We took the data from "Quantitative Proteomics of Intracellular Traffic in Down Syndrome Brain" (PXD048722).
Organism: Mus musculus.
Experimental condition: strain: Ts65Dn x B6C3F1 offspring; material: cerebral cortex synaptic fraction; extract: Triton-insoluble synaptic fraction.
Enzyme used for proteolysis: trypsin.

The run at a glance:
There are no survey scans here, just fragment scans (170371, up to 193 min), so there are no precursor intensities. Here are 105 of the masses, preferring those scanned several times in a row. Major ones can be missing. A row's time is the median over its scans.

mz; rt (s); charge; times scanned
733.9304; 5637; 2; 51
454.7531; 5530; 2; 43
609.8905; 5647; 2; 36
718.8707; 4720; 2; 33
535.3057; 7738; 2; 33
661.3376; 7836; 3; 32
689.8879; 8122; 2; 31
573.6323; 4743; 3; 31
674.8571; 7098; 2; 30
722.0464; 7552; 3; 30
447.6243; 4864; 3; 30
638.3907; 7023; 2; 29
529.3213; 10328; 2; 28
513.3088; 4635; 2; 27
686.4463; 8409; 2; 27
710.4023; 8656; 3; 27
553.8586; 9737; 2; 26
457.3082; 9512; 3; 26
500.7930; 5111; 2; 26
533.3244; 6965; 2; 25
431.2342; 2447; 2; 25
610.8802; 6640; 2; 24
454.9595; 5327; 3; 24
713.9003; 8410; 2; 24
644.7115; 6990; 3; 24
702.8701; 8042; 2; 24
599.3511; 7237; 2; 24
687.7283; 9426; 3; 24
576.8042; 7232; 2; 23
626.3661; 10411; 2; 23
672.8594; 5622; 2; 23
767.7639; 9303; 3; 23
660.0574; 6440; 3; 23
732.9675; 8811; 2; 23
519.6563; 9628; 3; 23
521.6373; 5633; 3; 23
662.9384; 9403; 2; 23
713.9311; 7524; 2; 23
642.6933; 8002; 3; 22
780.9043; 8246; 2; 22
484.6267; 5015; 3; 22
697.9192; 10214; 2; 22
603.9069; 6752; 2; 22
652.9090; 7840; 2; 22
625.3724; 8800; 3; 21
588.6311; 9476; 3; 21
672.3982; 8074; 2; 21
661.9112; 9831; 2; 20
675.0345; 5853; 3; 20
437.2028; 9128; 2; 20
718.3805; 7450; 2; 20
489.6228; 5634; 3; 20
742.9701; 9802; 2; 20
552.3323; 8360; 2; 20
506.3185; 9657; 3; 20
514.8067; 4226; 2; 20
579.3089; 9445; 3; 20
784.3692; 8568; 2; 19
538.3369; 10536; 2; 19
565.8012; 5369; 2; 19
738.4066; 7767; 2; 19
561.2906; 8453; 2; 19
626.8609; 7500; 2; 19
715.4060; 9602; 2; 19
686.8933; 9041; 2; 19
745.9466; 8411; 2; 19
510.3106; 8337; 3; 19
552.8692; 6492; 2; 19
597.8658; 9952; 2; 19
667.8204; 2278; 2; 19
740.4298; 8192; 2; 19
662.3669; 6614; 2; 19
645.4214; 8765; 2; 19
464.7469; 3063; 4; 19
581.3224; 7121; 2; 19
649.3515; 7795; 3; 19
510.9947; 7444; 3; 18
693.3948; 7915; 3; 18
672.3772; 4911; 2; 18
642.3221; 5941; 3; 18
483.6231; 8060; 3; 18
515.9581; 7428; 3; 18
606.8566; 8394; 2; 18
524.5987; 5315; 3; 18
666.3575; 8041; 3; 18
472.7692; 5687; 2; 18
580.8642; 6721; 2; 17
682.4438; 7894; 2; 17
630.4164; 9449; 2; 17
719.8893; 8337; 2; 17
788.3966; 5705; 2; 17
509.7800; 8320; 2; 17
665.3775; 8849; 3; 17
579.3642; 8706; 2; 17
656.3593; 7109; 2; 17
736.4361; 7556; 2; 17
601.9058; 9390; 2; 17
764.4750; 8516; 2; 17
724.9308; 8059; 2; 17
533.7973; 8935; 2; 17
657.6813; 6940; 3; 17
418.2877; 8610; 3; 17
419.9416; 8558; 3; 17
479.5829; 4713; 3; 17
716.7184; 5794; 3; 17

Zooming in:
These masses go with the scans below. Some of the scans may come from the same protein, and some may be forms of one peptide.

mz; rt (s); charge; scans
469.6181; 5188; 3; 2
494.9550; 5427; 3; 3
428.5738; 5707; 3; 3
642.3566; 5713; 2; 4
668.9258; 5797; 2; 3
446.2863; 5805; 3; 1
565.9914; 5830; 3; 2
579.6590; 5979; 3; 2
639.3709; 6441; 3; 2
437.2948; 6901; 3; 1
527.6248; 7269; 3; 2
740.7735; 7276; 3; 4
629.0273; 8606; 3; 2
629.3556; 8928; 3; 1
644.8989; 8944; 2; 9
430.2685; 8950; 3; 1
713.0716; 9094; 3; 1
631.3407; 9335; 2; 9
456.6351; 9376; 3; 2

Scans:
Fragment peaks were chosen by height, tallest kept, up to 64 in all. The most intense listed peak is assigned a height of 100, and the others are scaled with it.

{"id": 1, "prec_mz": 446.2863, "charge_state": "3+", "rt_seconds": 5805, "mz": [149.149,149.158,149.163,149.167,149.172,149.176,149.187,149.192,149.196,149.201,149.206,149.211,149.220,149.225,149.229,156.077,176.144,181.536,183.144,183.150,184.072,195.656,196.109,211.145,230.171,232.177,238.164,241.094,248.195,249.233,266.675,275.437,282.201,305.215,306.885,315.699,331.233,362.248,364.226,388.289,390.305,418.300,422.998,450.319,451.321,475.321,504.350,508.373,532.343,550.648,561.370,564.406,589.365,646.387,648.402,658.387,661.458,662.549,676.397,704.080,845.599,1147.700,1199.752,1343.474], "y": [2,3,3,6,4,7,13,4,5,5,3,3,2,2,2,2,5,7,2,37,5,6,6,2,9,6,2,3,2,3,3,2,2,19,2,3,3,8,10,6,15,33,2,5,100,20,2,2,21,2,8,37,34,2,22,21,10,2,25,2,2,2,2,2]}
Assignment: [+304.2071]-IGGGSPIK[+304.2071] (99%)
From: Ferrochelatase, mitochondrial (Fech, P22315)
Explained peaks: 183.150 = int PI-CO | 211.145 = int PI | 305.215 = cleaved tag | 331.233 = y3 2+ | 390.305 = a1 | 418.300 = b1 | 451.321 = y1 | 475.321 = b2 | 504.350 = a3 | 532.343 = b3 | 561.370 = a4 | 564.406 = y2 | 589.365 = b4 | 648.402 = a5 | 658.387 = b5-H2O | 661.458 = y3 | 676.397 = b5

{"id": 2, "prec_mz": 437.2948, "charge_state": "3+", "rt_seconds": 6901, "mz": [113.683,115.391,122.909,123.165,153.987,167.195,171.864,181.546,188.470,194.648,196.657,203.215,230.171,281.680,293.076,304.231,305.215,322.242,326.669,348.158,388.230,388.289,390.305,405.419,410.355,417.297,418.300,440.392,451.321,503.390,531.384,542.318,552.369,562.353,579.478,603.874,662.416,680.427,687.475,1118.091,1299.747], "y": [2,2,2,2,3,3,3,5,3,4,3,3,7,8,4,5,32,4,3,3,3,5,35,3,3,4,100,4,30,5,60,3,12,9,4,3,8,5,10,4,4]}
Assignment: [+304.2071]-IIVGATK[+304.2071] (99%)
From: Diacylglycerol lipase-alpha (Dagla, Q6WQJ1)
Explained peaks: 305.215 = cleaved tag | 390.305 = a1 | 418.300 = b1 | 451.321 = y1 | 503.390 = a2 | 531.384 = b2 | 552.369 = y2 | 662.416 = y4-H2O | 680.427 = y4 | 687.475 = b4

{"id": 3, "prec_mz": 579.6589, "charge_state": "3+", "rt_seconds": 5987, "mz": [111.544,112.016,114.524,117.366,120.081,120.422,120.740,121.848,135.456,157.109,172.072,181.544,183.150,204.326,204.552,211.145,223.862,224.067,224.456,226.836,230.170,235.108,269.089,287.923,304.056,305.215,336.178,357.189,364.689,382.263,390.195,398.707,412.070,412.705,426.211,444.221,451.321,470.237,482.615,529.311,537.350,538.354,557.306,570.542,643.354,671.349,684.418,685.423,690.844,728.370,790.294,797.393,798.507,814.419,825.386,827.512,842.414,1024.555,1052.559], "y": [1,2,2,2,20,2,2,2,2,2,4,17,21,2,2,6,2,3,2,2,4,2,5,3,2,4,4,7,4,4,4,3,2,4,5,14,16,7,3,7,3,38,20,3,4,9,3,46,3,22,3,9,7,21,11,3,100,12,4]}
Assignment: RAESLNGNPLFSK[+304.2071] (99%)
From: Ferrochelatase, mitochondrial (Fech, P22315)
Explained peaks: 120.081 = F immonium | 172.072 = int NG | 183.150 = int PL-CO | 211.145 = int PL | 235.108 = int FS | 305.215 = cleaved tag | 336.178 = b6 2+ | 357.189 = b3 | 364.689 = b7 2+ | 412.705 = b8-H2O 2+ | 426.211 = b4-H2O | 444.221 = b4 | 451.321 = y1 | 470.237 = b9 2+ | 529.311 = a5 | 538.354 = y2 | 557.306 = b5 | 643.354 = a6 | 671.349 = b6 | 685.423 = y3 | 728.370 = b7 | 798.507 = y4 | 814.419 = a8 | 825.386 = b8-NH3 | 842.414 = b8 | 1024.555 = a10 | 1052.559 = b10

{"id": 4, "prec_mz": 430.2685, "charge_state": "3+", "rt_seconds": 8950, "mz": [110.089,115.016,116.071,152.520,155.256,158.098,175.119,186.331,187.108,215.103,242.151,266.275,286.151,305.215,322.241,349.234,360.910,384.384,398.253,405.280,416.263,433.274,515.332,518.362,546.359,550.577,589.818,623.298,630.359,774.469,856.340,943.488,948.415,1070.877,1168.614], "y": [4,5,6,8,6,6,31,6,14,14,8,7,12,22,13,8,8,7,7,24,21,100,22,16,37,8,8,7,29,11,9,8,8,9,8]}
Assignment: [+304.2071]-QLLDVLQR (99%)
From: Diacylglycerol lipase-alpha (Dagla, Q6WQJ1)
Explained peaks: 175.119 = y1 | 187.108 = int DV-CO | 215.103 = int DV | 242.151 = int LQ | 286.151 = y2-NH3 | 305.215 = cleaved tag | 398.253 = y3-H2O | 405.280 = a1 | 416.263 = y3 | 433.274 = b1 | 515.332 = y4 | 518.362 = a2 | 546.359 = b2 | 630.359 = y5 | 774.469 = b4

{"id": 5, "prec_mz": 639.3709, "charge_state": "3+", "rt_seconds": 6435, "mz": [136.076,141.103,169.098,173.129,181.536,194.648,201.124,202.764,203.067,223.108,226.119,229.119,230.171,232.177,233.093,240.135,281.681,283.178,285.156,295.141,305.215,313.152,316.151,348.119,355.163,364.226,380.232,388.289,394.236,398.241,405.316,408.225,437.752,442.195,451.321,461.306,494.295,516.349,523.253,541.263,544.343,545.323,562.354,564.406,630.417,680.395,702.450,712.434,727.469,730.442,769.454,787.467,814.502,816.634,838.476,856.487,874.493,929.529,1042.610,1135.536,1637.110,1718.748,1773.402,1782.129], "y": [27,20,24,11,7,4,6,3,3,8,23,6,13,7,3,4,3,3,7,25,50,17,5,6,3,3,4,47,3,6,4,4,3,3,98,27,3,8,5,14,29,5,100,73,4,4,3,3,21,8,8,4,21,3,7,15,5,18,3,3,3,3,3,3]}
Assignment: EK[+304.2071]PAGSIDSYLK[+304.2071] (99%)
From: Uncharacterized protein KIAA0513 (Kiaa0513, Q8R0A7)
Explained peaks: 136.076 = Y immonium | 141.103 = int PA-CO | 169.098 = int PA | 173.129 = int SI-CO | 201.124 = int SI | 203.067 = int DS | 226.119 = int PAG | 229.119 = int ID | 281.681 = b2 2+ | 305.215 = cleaved tag | 313.152 = int PAGS | 316.151 = int SID | 394.236 = b5 2+ | 437.752 = b6 2+ | 451.321 = y1 | 494.295 = b7 2+ | 541.263 = int PAGSID | 544.343 = b2-H2O | 545.323 = b2-NH3 | 562.354 = b2 | 564.406 = y2 | 702.450 = a4 | 712.434 = b4-H2O | 727.469 = y3 | 730.442 = b4 | 769.454 = b5-H2O | 787.467 = b5 | 814.502 = y4 | 856.487 = b6-H2O | 874.493 = b6 | 929.529 = y5 | 1042.610 = y6

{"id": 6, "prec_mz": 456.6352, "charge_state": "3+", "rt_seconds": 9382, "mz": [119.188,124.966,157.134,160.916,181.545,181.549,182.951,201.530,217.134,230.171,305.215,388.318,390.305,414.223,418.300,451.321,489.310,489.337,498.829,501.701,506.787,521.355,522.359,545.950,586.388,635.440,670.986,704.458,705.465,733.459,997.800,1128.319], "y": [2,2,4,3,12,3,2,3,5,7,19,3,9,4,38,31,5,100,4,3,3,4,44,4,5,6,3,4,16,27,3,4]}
Assignment: [+304.2071]-LAPFIAK[+304.2071] (95%)
From: Ferrochelatase, mitochondrial (Fech, P22315) (or a close relative)
Explained peaks: 305.215 = cleaved tag | 390.305 = a1 | 418.300 = b1 | 451.321 = y1 | 489.337 = b2 | 522.359 = y2 | 586.388 = b3 | 635.440 = y3 | 705.465 = a4 | 733.459 = b4

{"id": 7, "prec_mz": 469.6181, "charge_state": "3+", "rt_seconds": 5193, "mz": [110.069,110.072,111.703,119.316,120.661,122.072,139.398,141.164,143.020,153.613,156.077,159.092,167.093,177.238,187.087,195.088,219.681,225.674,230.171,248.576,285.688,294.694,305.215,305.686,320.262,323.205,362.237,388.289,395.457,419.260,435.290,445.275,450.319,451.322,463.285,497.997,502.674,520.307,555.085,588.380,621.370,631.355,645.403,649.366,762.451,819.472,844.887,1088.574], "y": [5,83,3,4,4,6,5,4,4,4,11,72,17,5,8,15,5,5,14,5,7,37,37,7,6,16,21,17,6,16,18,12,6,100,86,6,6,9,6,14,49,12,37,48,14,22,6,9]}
Assignment: [+304.2071]-GTWLGHK[+304.2071] (99%)
From: Diacylglycerol lipase-alpha (Dagla, Q6WQJ1)
Explained peaks: 110.072 = H immonium | 159.092 = W immonium | 167.093 = int GH-CO | 195.088 = int GH | 294.694 = y2 2+ | 305.215 = cleaved tag | 323.205 = y3 2+ | 362.237 = b1 | 435.290 = a2 | 445.275 = b2-H2O | 451.322 = y1 | 463.285 = b2 | 588.380 = y2 | 621.370 = a3 | 631.355 = b3-H2O | 645.403 = y3 | 649.366 = b3 | 762.451 = b4 | 819.472 = b5

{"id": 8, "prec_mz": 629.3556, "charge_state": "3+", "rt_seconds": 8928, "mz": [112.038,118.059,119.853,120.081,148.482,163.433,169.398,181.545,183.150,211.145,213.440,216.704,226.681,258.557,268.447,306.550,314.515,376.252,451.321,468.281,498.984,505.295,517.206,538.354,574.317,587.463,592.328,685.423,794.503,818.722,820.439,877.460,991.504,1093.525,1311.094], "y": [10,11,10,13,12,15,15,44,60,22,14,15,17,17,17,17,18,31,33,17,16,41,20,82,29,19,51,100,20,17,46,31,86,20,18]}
Relative to scan 3, this peptide measures about 149.09 Da heavier. The peaks in common include scan 3's y1, y2 and y3. Shifted by that mass: that scan's b6 to 820.439 (b5 here), b7 to 877.460 (b6 here), b8 to 991.504 (b7 here).
Assignment: [+304.2071]-AESLN[+0.9840]GNPLFSK[+304.2071] (98%)
From: Ferrochelatase, mitochondrial (Fech, P22315)
Explained peaks: 120.081 = F immonium | 183.150 = int PL-CO | 211.145 = int PL | 376.252 = b1 | 451.321 = y1 | 505.295 = b2 | 538.354 = y2 | 574.317 = b3-H2O | 592.328 = b3 | 685.423 = y3 | 820.439 = b5 | 877.460 = b6 | 991.504 = b7

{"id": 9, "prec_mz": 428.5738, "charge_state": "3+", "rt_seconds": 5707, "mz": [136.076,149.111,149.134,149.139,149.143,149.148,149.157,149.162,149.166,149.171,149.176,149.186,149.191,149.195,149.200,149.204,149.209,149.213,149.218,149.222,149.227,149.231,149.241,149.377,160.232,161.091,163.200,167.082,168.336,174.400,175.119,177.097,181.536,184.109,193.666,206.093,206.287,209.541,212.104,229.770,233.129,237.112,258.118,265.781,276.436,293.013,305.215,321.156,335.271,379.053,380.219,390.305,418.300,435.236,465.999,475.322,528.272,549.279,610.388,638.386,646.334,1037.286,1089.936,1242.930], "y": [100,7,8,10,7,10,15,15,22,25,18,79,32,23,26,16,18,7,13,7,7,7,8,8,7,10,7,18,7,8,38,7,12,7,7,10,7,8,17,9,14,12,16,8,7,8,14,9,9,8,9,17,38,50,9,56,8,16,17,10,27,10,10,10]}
Assignment: [+304.2071]-LGYPNPYR (98%)
From: Ferrochelatase, mitochondrial (Fech, P22315)
Explained peaks: 136.076 = Y immonium | 175.119 = y1 | 305.215 = cleaved tag | 321.156 = y2-NH3 | 390.305 = a1 | 418.300 = b1 | 435.236 = y3 | 475.322 = b2 | 549.279 = y4 | 610.388 = a3 | 638.386 = b3 | 646.334 = y5

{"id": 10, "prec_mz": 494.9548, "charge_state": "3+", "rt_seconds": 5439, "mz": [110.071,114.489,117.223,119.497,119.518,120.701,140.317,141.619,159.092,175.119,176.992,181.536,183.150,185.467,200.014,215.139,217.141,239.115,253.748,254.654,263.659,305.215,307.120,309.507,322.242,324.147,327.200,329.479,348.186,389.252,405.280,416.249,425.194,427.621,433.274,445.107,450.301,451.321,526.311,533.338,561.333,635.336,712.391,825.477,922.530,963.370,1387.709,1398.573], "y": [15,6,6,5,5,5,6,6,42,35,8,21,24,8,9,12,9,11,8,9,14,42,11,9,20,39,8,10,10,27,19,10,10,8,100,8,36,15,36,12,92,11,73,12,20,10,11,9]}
Assignment: [+304.2071]-QQPIWHTLR (99%)
From: Uncharacterized protein KIAA0513 (Kiaa0513, Q8R0A7)
Explained peaks: 110.071 = H immonium | 159.092 = W immonium | 175.119 = y1 | 215.139 = int TL | 239.115 = int HT | 254.654 = y4-H2O 2+ | 263.659 = y4 2+ | 305.215 = cleaved tag | 324.147 = int WH | 348.186 = y5-NH3 2+ | 389.252 = y3 | 405.280 = a1 | 425.194 = int WHT | 433.274 = b1 | 526.311 = y4 | 533.338 = a2 | 561.333 = b2 | 635.336 = int PIWHT | 712.391 = y5 | 825.477 = y6 | 922.530 = y7

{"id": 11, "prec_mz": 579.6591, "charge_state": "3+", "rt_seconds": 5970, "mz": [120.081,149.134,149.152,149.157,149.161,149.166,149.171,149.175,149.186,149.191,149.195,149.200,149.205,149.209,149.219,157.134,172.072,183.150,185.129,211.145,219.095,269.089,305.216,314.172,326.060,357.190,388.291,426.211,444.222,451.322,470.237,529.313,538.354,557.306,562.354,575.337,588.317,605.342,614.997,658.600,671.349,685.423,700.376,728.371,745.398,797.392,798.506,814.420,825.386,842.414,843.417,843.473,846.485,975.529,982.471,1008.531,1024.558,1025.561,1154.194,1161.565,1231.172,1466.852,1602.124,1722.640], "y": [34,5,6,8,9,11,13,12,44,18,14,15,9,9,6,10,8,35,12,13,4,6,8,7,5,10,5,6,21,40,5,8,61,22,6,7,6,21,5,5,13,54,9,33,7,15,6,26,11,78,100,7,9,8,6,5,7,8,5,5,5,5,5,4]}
Same precursor as scan 3 and at about the same time. Shared peaks include scan 3's b6, b7, b8, b9 2+, y1, y2, y3 and y4.
Assignment: RAESLNGNPLFSK[+304.2071] (99%)
From: Ferrochelatase, mitochondrial (Fech, P22315)
Explained peaks: 120.081 = F immonium | 172.072 = int NG | 183.150 = int PL-CO | 211.145 = int PL | 305.216 = cleaved tag | 357.190 = b3 | 426.211 = b4-H2O | 444.222 = b4 | 451.322 = y1 | 470.237 = b9 2+ | 529.313 = a5 | 538.354 = y2 | 557.306 = b5 | 671.349 = b6 | 685.423 = y3 | 700.376 = a7 | 728.371 = b7 | 798.506 = y4 | 814.420 = a8 | 825.386 = b8-NH3 | 842.414 = b8

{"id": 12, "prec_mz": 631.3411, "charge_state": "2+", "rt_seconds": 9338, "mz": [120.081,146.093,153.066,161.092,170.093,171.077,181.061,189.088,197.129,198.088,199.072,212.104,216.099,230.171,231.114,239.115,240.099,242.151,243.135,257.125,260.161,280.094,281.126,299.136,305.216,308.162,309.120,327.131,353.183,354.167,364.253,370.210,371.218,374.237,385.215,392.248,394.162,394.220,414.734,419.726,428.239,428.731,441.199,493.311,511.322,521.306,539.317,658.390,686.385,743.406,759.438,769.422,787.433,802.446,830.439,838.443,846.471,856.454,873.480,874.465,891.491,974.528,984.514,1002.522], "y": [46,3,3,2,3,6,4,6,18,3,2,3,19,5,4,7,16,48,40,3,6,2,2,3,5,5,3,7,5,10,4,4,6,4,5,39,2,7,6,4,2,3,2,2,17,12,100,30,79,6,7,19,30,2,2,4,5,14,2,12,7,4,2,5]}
Assignment: [+304.2071]-SFFTSQQL (99%)
From: Ferrochelatase, mitochondrial (Fech, P22315)
Explained peaks: 120.081 = F immonium | 161.092 = int TS-CO | 171.077 = int TS-H2O | 189.088 = int TS | 198.088 = int SQ-H2O | 216.099 = int SQ | 242.151 = y2-H2O | 243.135 = y2-NH3 | 257.125 = int QQ | 260.161 = y2 | 305.216 = cleaved tag | 364.253 = a1 | 370.210 = y3-H2O | 392.248 = b1 | 511.322 = a2 | 521.306 = b2-H2O | 539.317 = b2 | 658.390 = a3 | 686.385 = b3 | 759.438 = a4 | 769.422 = b4-H2O | 787.433 = b4 | 846.471 = a5 | 856.454 = b5-H2O | 874.465 = b5 | 974.528 = a6 | 984.514 = b6-H2O | 1002.522 = b6

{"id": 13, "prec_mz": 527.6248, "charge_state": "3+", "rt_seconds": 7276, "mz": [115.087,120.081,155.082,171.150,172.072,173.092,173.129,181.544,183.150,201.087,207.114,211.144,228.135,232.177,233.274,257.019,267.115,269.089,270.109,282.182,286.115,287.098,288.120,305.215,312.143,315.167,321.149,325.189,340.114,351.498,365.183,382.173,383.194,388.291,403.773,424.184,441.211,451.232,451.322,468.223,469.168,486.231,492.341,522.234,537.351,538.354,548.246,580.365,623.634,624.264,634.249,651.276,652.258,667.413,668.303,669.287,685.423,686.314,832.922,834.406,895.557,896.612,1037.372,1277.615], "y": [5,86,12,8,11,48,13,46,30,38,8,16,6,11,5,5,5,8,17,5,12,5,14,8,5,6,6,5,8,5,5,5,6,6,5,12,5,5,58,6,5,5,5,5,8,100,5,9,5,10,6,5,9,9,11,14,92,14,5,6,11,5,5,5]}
Relative to scan 3, the neutral mass is about 156.10 Da lighter. Shared peaks include that scan's y1, y2 and y3. Moved by the same mass: scan 3's b3 to 201.087 (b2 here), b4 to 288.120 (b3 here), b8 to 686.314 (b7 here).
Assignment: AESLNGNPLFSK[+304.2071] (99%)
From: Ferrochelatase, mitochondrial (Fech, P22315)
Explained peaks: 120.081 = F immonium | 172.072 = int NG | 173.092 = a2 | 183.150 = int PL-CO | 201.087 = b2 | 211.144 = int PL | 228.135 = int LN | 270.109 = b3-H2O | 286.115 = int NGN | 288.120 = b3 | 305.215 = cleaved tag | 315.167 = int SLN | 325.189 = int NPL | 383.194 = b4-H2O | 451.322 = y1 | 538.354 = y2 | 667.413 = y3-H2O | 668.303 = b7-H2O | 669.287 = b7-NH3 | 685.423 = y3 | 686.314 = b7 | 895.557 = y5

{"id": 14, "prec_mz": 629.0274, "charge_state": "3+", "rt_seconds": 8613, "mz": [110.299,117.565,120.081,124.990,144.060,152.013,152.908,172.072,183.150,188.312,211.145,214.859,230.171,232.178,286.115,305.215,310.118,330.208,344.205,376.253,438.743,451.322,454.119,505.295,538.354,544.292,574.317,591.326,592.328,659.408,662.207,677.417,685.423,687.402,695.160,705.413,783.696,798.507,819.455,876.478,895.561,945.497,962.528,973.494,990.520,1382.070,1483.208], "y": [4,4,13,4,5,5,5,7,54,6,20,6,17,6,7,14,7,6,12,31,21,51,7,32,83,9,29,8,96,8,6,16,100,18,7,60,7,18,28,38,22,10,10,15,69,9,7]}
Compared with scan 13, the neutral mass is about 304.21 Da heavier. Recurring here: scan 13's y1, y2, y3 and y5. Shifted by that mass: that scan's b2 to 505.295, b3 to 592.328, b7 to 990.520.
Assignment: [+304.2071]-AESLNGNPLFSK[+304.2071] (99%)
From: Ferrochelatase, mitochondrial (Fech, P22315)
Explained peaks: 120.081 = F immonium | 172.072 = int NG | 183.150 = int PL-CO | 211.145 = int PL | 286.115 = int NGN | 305.215 = cleaved tag | 376.253 = b1 | 451.322 = y1 | 505.295 = b2 | 538.354 = y2 | 574.317 = b3-H2O | 592.328 = b3 | 677.417 = a4 | 685.423 = y3 | 687.402 = b4-H2O | 705.413 = b4 | 798.507 = y4 | 819.455 = b5 | 876.478 = b6 | 895.561 = y5 | 962.528 = a7 | 973.494 = b7-NH3 | 990.520 = b7

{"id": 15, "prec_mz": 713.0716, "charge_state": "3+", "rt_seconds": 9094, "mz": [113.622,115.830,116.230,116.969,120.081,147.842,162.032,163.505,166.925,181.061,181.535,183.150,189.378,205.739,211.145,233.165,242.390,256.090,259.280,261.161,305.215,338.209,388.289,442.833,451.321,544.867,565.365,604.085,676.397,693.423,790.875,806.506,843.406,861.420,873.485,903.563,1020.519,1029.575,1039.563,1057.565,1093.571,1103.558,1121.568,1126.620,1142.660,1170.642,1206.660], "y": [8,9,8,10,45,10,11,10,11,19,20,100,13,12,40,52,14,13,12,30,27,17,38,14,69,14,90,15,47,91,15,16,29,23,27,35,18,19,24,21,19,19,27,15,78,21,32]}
Assignment: LFLDRDLM[+15.9949]TLPIQNK[+304.2071] (99%)
From: Ferrochelatase, mitochondrial (Fech, P22315)
Explained peaks: 120.081 = F immonium | 183.150 = int LP-CO | 211.145 = int LP | 233.165 = a2 | 261.161 = b2 | 305.215 = cleaved tag | 451.321 = y1 | 565.365 = y2 | 676.397 = y3-NH3 | 693.423 = y3 | 806.506 = y4 | 873.485 = b7 | 903.563 = y5 | 1020.519 = b8 | 1057.565 = b9-CH4SO | 1093.571 = a9 | 1103.558 = b9-H2O | 1121.568 = b9

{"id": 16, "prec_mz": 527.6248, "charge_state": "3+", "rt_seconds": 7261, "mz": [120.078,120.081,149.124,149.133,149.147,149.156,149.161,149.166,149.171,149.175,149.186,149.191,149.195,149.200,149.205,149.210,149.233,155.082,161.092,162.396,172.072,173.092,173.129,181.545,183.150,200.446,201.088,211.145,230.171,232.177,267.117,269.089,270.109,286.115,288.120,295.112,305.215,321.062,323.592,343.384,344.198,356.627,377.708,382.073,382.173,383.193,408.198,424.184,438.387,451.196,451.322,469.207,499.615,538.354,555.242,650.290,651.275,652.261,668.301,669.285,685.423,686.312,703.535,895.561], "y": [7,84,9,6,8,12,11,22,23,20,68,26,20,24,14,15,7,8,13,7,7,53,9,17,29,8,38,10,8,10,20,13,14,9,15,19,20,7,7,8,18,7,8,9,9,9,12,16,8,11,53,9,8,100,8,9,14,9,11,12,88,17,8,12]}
Same precursor as scan 13 and at about the same time. Recurring here: that scan's b2, b3, b7, y1, y2, y3 and y5.
Assignment: AESLNGNPLFSK[+304.2071] (99%)
From: Ferrochelatase, mitochondrial (Fech, P22315)
Explained peaks: 120.081 = F immonium | 172.072 = int NG | 173.092 = a2 | 183.150 = int PL-CO | 201.088 = b2 | 211.145 = int PL | 270.109 = b3-H2O | 286.115 = int NGN | 288.120 = b3 | 305.215 = cleaved tag | 383.193 = b4-H2O | 451.322 = y1 | 538.354 = y2 | 555.242 = b6-NH3 | 668.301 = b7-H2O | 669.285 = b7-NH3 | 685.423 = y3 | 686.312 = b7 | 895.561 = y5

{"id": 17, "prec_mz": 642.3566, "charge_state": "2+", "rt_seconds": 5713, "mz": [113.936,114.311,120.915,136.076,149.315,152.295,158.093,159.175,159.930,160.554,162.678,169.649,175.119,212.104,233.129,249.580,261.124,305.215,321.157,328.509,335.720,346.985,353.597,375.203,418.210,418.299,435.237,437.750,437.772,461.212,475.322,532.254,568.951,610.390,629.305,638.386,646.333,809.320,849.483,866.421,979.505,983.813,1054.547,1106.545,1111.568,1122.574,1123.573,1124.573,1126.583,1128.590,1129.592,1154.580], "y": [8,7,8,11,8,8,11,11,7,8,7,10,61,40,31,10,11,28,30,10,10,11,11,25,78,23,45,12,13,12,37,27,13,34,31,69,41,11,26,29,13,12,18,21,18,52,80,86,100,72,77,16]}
The same neutral mass as scan 9, at another charge and at about the same time. Recurring here: that scan's b1, b2, b3, y1, y3 and y5.
Assignment: [+304.2071]-LGYPNPYR (95%)
From: Ferrochelatase, mitochondrial (Fech, P22315)
Explained peaks: 136.076 = Y immonium | 158.093 = y1-NH3 | 175.119 = y1 | 305.215 = cleaved tag | 321.157 = y2-NH3 | 418.210 = y3-NH3 | 418.299 = b1 | 435.237 = y3 | 475.322 = b2 | 532.254 = y4-NH3 | 610.390 = a3 | 629.305 = y5-NH3 | 638.386 = b3 | 646.333 = y5 | 849.483 = b5 | 866.421 = y7

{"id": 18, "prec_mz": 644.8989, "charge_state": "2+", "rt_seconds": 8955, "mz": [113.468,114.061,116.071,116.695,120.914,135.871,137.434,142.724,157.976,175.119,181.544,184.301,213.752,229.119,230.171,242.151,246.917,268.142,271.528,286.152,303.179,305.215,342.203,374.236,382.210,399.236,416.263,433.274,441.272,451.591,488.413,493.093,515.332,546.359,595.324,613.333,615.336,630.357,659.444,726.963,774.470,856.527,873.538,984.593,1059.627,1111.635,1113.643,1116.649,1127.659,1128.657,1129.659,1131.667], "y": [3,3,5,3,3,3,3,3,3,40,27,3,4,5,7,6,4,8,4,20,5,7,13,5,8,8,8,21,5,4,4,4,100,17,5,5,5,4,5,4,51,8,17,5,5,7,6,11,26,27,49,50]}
Same neutral mass as scan 4, in a different charge state and at about the same time. Recurring here: that scan's b1, b2, b4, y1, y3, y4 and y5.
Assignment: [+304.2071]-QLLDVLQR (99%)
From: Diacylglycerol lipase-alpha (Dagla, Q6WQJ1)
Explained peaks: 175.119 = y1 | 229.119 = int LD | 242.151 = int LQ | 286.152 = y2-NH3 | 303.179 = y2 | 305.215 = cleaved tag | 342.203 = int LLD | 399.236 = y3-NH3 | 416.263 = y3 | 433.274 = b1 | 441.272 = int LLDV | 515.332 = y4 | 546.359 = b2 | 613.333 = y5-NH3 | 630.357 = y5 | 659.444 = b3 | 774.470 = b4 | 856.527 = y7 | 873.538 = b5

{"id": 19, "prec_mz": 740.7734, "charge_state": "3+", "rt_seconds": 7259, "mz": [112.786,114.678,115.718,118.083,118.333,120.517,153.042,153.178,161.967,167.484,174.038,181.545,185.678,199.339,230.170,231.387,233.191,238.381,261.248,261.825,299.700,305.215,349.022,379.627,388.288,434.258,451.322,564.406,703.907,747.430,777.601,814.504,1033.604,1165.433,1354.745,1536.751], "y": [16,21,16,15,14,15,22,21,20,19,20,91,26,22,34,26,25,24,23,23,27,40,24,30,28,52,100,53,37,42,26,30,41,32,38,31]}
Compared with scan 5, this peptide measures about 304.21 Da heavier. Shared peaks include that scan's y1, y2 and y4.
Assignment: [+304.2071]-EK[+304.2071]PAGSIDSYLK[+304.2071] (99%)
From: Uncharacterized protein KIAA0513 (Kiaa0513, Q8R0A7)
Explained peaks: 305.215 = cleaved tag | 434.258 = b1 | 451.322 = y1 | 564.406 = y2 | 703.907 = b8 2+ | 747.430 = b9 2+ | 814.504 = y4 | 1354.745 = y10

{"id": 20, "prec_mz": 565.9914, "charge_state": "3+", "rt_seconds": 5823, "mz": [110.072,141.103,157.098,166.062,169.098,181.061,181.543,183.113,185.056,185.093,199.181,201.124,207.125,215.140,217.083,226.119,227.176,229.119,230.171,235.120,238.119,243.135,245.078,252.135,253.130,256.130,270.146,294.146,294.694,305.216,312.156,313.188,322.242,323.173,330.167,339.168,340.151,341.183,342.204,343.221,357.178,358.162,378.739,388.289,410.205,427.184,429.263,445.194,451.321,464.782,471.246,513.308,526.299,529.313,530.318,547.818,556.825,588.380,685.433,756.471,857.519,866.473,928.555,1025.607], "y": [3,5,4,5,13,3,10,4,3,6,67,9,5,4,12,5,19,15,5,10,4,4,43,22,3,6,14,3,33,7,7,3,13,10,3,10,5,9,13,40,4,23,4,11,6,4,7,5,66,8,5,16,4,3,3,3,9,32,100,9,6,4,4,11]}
Assignment: LLDELSPATAPHK[+304.2071] (99%)
From: Ferrochelatase, mitochondrial (Fech, P22315)
Explained peaks: 110.072 = H immonium | 141.103 = int PA-CO | 157.098 = int SP-CO | 169.098 = int PA | 183.113 = int LS-H2O | 185.093 = int SP | 199.181 = a2 | 201.124 = int LS | 207.125 = int PH-CO | 215.140 = int EL-CO | 217.083 = int DE-CO | 227.176 = b2 | 229.119 = int LD | 235.120 = int PH | 238.119 = int SPA-H2O | 243.135 = int EL | 245.078 = int DE | 252.135 = int PAT-H2O | 256.130 = int SPA | 270.146 = int PAT | 294.694 = y2 2+ | 305.216 = cleaved tag | 312.156 = int ELS-H2O | 330.167 = int ELS | 340.151 = int LDE-H2O | 341.183 = int PATA | 342.204 = b3 | 343.221 = y3 2+ | 357.178 = int SPAT | 358.162 = int LDE | 378.739 = y4 2+ | 429.263 = y5 2+ | 445.194 = int DELS | 451.321 = y1 | 464.782 = y6 2+ | 471.246 = b4 | 513.308 = y7 2+ | 547.818 = y8-H2O 2+ | 556.825 = y8 2+ | 588.380 = y2 | 685.433 = y3 | 756.471 = y4 | 857.519 = y5 | 928.555 = y6 | 1025.607 = y7

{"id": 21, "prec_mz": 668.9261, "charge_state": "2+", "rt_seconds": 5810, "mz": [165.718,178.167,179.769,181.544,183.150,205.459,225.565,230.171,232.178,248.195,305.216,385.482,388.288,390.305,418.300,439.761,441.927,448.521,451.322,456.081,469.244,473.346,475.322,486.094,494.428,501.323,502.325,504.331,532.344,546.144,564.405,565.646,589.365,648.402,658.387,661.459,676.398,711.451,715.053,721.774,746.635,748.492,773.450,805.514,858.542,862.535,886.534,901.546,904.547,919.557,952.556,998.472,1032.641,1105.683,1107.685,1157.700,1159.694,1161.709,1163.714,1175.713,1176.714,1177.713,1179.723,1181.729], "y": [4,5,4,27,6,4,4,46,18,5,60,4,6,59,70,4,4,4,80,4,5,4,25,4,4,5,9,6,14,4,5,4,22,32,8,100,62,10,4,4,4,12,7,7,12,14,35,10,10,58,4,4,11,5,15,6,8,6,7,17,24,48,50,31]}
Same neutral mass as scan 1, at another charge and at about the same time. The peaks in common include scan 1's b1, b2, b3, b4, b5, y1, y2 and y3.
Assignment: [+304.2071]-IGGGSPIK[+304.2071] (99%)
From: Ferrochelatase, mitochondrial (Fech, P22315)
Explained peaks: 305.216 = cleaved tag | 390.305 = a1 | 418.300 = b1 | 451.322 = y1 | 475.322 = b2 | 532.344 = b3 | 564.405 = y2 | 589.365 = b4 | 648.402 = a5 | 658.387 = b5-H2O | 661.459 = y3 | 676.398 = b5 | 748.492 = y4 | 773.450 = b6 | 805.514 = y5 | 858.542 = a7 | 862.535 = y6 | 886.534 = b7 | 901.546 = y7-H2O | 919.557 = y7

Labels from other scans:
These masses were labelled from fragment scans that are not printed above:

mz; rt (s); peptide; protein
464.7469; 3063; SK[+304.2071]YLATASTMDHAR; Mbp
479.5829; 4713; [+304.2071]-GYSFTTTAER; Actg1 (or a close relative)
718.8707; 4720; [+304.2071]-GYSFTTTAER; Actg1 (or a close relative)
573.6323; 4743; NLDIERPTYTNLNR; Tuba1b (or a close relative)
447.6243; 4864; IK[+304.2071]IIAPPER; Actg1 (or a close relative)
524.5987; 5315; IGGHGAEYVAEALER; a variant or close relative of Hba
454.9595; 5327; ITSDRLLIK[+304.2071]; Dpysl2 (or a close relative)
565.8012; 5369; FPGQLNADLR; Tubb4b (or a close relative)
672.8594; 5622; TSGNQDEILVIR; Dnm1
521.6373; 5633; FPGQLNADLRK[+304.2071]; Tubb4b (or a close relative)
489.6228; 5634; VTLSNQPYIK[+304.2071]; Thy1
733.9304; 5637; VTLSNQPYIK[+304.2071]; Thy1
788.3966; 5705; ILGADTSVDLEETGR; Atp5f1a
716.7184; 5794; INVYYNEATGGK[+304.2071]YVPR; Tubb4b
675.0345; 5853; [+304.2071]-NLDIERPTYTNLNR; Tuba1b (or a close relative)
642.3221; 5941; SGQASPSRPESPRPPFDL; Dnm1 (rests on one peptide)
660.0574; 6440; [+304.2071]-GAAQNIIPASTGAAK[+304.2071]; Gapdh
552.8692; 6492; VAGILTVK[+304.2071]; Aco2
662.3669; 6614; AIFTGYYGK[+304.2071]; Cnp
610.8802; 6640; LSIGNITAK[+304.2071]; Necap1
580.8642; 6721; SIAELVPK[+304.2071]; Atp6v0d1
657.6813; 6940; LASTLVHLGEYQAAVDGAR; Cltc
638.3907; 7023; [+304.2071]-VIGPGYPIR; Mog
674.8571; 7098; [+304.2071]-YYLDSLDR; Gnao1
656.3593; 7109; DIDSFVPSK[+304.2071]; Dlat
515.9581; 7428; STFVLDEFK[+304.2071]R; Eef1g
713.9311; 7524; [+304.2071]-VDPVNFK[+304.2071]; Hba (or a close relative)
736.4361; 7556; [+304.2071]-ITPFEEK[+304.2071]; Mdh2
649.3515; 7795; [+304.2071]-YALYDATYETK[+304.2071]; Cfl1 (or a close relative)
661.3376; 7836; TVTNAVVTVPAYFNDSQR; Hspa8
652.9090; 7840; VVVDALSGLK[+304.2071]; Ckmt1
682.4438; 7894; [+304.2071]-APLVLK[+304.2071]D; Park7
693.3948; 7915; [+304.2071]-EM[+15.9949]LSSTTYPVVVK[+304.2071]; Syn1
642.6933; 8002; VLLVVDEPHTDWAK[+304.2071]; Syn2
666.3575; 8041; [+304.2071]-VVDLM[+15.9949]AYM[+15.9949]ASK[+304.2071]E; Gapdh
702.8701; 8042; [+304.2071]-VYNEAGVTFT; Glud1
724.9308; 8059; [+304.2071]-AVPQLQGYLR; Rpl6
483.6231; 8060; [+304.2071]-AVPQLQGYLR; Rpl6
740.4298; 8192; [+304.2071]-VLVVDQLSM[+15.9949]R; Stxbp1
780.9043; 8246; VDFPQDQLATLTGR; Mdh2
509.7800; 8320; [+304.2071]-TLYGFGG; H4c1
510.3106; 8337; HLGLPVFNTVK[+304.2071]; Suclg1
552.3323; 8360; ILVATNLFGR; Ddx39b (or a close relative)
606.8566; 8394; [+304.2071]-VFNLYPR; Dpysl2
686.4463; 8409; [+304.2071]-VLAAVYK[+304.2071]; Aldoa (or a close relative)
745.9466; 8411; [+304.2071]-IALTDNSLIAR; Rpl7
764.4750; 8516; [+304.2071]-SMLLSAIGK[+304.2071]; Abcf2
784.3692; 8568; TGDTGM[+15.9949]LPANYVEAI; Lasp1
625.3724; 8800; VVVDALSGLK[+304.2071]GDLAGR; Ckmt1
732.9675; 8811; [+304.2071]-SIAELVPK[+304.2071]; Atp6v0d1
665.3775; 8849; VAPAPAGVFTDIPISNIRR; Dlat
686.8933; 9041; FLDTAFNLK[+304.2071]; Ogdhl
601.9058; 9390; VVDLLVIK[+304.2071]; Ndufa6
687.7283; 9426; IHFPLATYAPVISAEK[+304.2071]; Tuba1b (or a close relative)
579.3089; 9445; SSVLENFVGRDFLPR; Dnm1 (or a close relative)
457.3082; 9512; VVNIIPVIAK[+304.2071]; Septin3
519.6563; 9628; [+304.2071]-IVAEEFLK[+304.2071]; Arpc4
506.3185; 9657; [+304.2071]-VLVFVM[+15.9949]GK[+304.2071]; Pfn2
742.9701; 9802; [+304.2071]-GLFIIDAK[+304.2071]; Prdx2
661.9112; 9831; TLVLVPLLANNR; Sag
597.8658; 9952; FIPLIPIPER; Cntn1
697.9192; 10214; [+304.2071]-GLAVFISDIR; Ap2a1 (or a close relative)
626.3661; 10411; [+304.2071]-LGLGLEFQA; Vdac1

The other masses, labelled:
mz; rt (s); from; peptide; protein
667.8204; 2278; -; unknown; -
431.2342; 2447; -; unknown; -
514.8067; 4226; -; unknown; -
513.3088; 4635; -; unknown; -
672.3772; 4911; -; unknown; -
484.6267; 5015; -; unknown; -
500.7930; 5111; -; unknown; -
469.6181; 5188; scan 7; [+304.2071]-GTWLGHK[+304.2071]; Dagla
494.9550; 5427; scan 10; [+304.2071]-QQPIWHTLR; Kiaa0513
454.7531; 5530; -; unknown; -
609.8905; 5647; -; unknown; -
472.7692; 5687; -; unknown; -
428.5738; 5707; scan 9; [+304.2071]-LGYPNPYR; Fech
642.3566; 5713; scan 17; [+304.2071]-LGYPNPYR; Fech
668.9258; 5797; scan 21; [+304.2071]-IGGGSPIK[+304.2071]; Fech
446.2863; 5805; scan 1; [+304.2071]-IGGGSPIK[+304.2071]; Fech
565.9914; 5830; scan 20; LLDELSPATAPHK[+304.2071]; Fech
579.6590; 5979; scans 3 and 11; RAESLNGNPLFSK[+304.2071]; Fech
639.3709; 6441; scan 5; EK[+304.2071]PAGSIDSYLK[+304.2071]; Kiaa0513
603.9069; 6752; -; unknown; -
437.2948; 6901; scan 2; [+304.2071]-IIVGATK[+304.2071]; Dagla
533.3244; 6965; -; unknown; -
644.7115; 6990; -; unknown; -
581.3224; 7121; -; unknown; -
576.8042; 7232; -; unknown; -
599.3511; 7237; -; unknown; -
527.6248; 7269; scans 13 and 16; AESLNGNPLFSK[+304.2071]; Fech
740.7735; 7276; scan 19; [+304.2071]-EK[+304.2071]PAGSIDSYLK[+304.2071]; Kiaa0513
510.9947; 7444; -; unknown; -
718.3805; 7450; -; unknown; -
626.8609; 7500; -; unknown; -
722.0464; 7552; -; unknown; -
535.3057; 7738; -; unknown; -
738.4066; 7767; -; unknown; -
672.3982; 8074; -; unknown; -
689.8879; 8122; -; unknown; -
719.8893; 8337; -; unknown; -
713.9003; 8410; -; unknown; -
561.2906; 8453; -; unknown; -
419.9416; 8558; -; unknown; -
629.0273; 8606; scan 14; [+304.2071]-AESLNGNPLFSK[+304.2071]; Fech
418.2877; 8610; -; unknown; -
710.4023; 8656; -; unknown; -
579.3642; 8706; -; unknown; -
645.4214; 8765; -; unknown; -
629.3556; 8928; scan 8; [+304.2071]-AESLN[+0.9840]GNPLFSK[+304.2071]; Fech
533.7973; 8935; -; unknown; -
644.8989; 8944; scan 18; [+304.2071]-QLLDVLQR; Dagla
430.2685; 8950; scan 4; [+304.2071]-QLLDVLQR; Dagla
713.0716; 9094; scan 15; LFLDRDLM[+15.9949]TLPIQNK[+304.2071]; Fech
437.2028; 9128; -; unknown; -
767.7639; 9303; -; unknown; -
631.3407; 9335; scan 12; [+304.2071]-SFFTSQQL; Fech
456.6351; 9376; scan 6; [+304.2071]-LAPFIAK[+304.2071]; Fech (or a close relative)
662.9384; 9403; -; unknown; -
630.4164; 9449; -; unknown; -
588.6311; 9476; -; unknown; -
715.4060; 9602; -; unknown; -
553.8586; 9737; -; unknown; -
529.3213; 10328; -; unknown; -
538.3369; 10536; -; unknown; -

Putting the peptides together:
- Scans 1, 3, 6, 8, 9, 11, 12, 13, 14, 15, 16, 17, 20 and 21: 8 peptides of Ferrochelatase, mitochondrial (Fech, P22315). These scans cover residues 91-112, 125-132, 145-157, 290-297, 366-378 and 415-422 of its 422 residues. 1 of the peptides could also come from a close relative.
- Scans 2, 4, 7 and 18: 3 peptides of Diacylglycerol lipase-alpha (Dagla, Q6WQJ1). These scans cover residues 424-430, 540-547 and 555-561 of its 1044 residues.
- Scans 5, 10 and 19: 2 peptides of Uncharacterized protein KIAA0513 (Kiaa0513, Q8R0A7). These scans cover residues 203-214 and 293-301 of its 407 residues.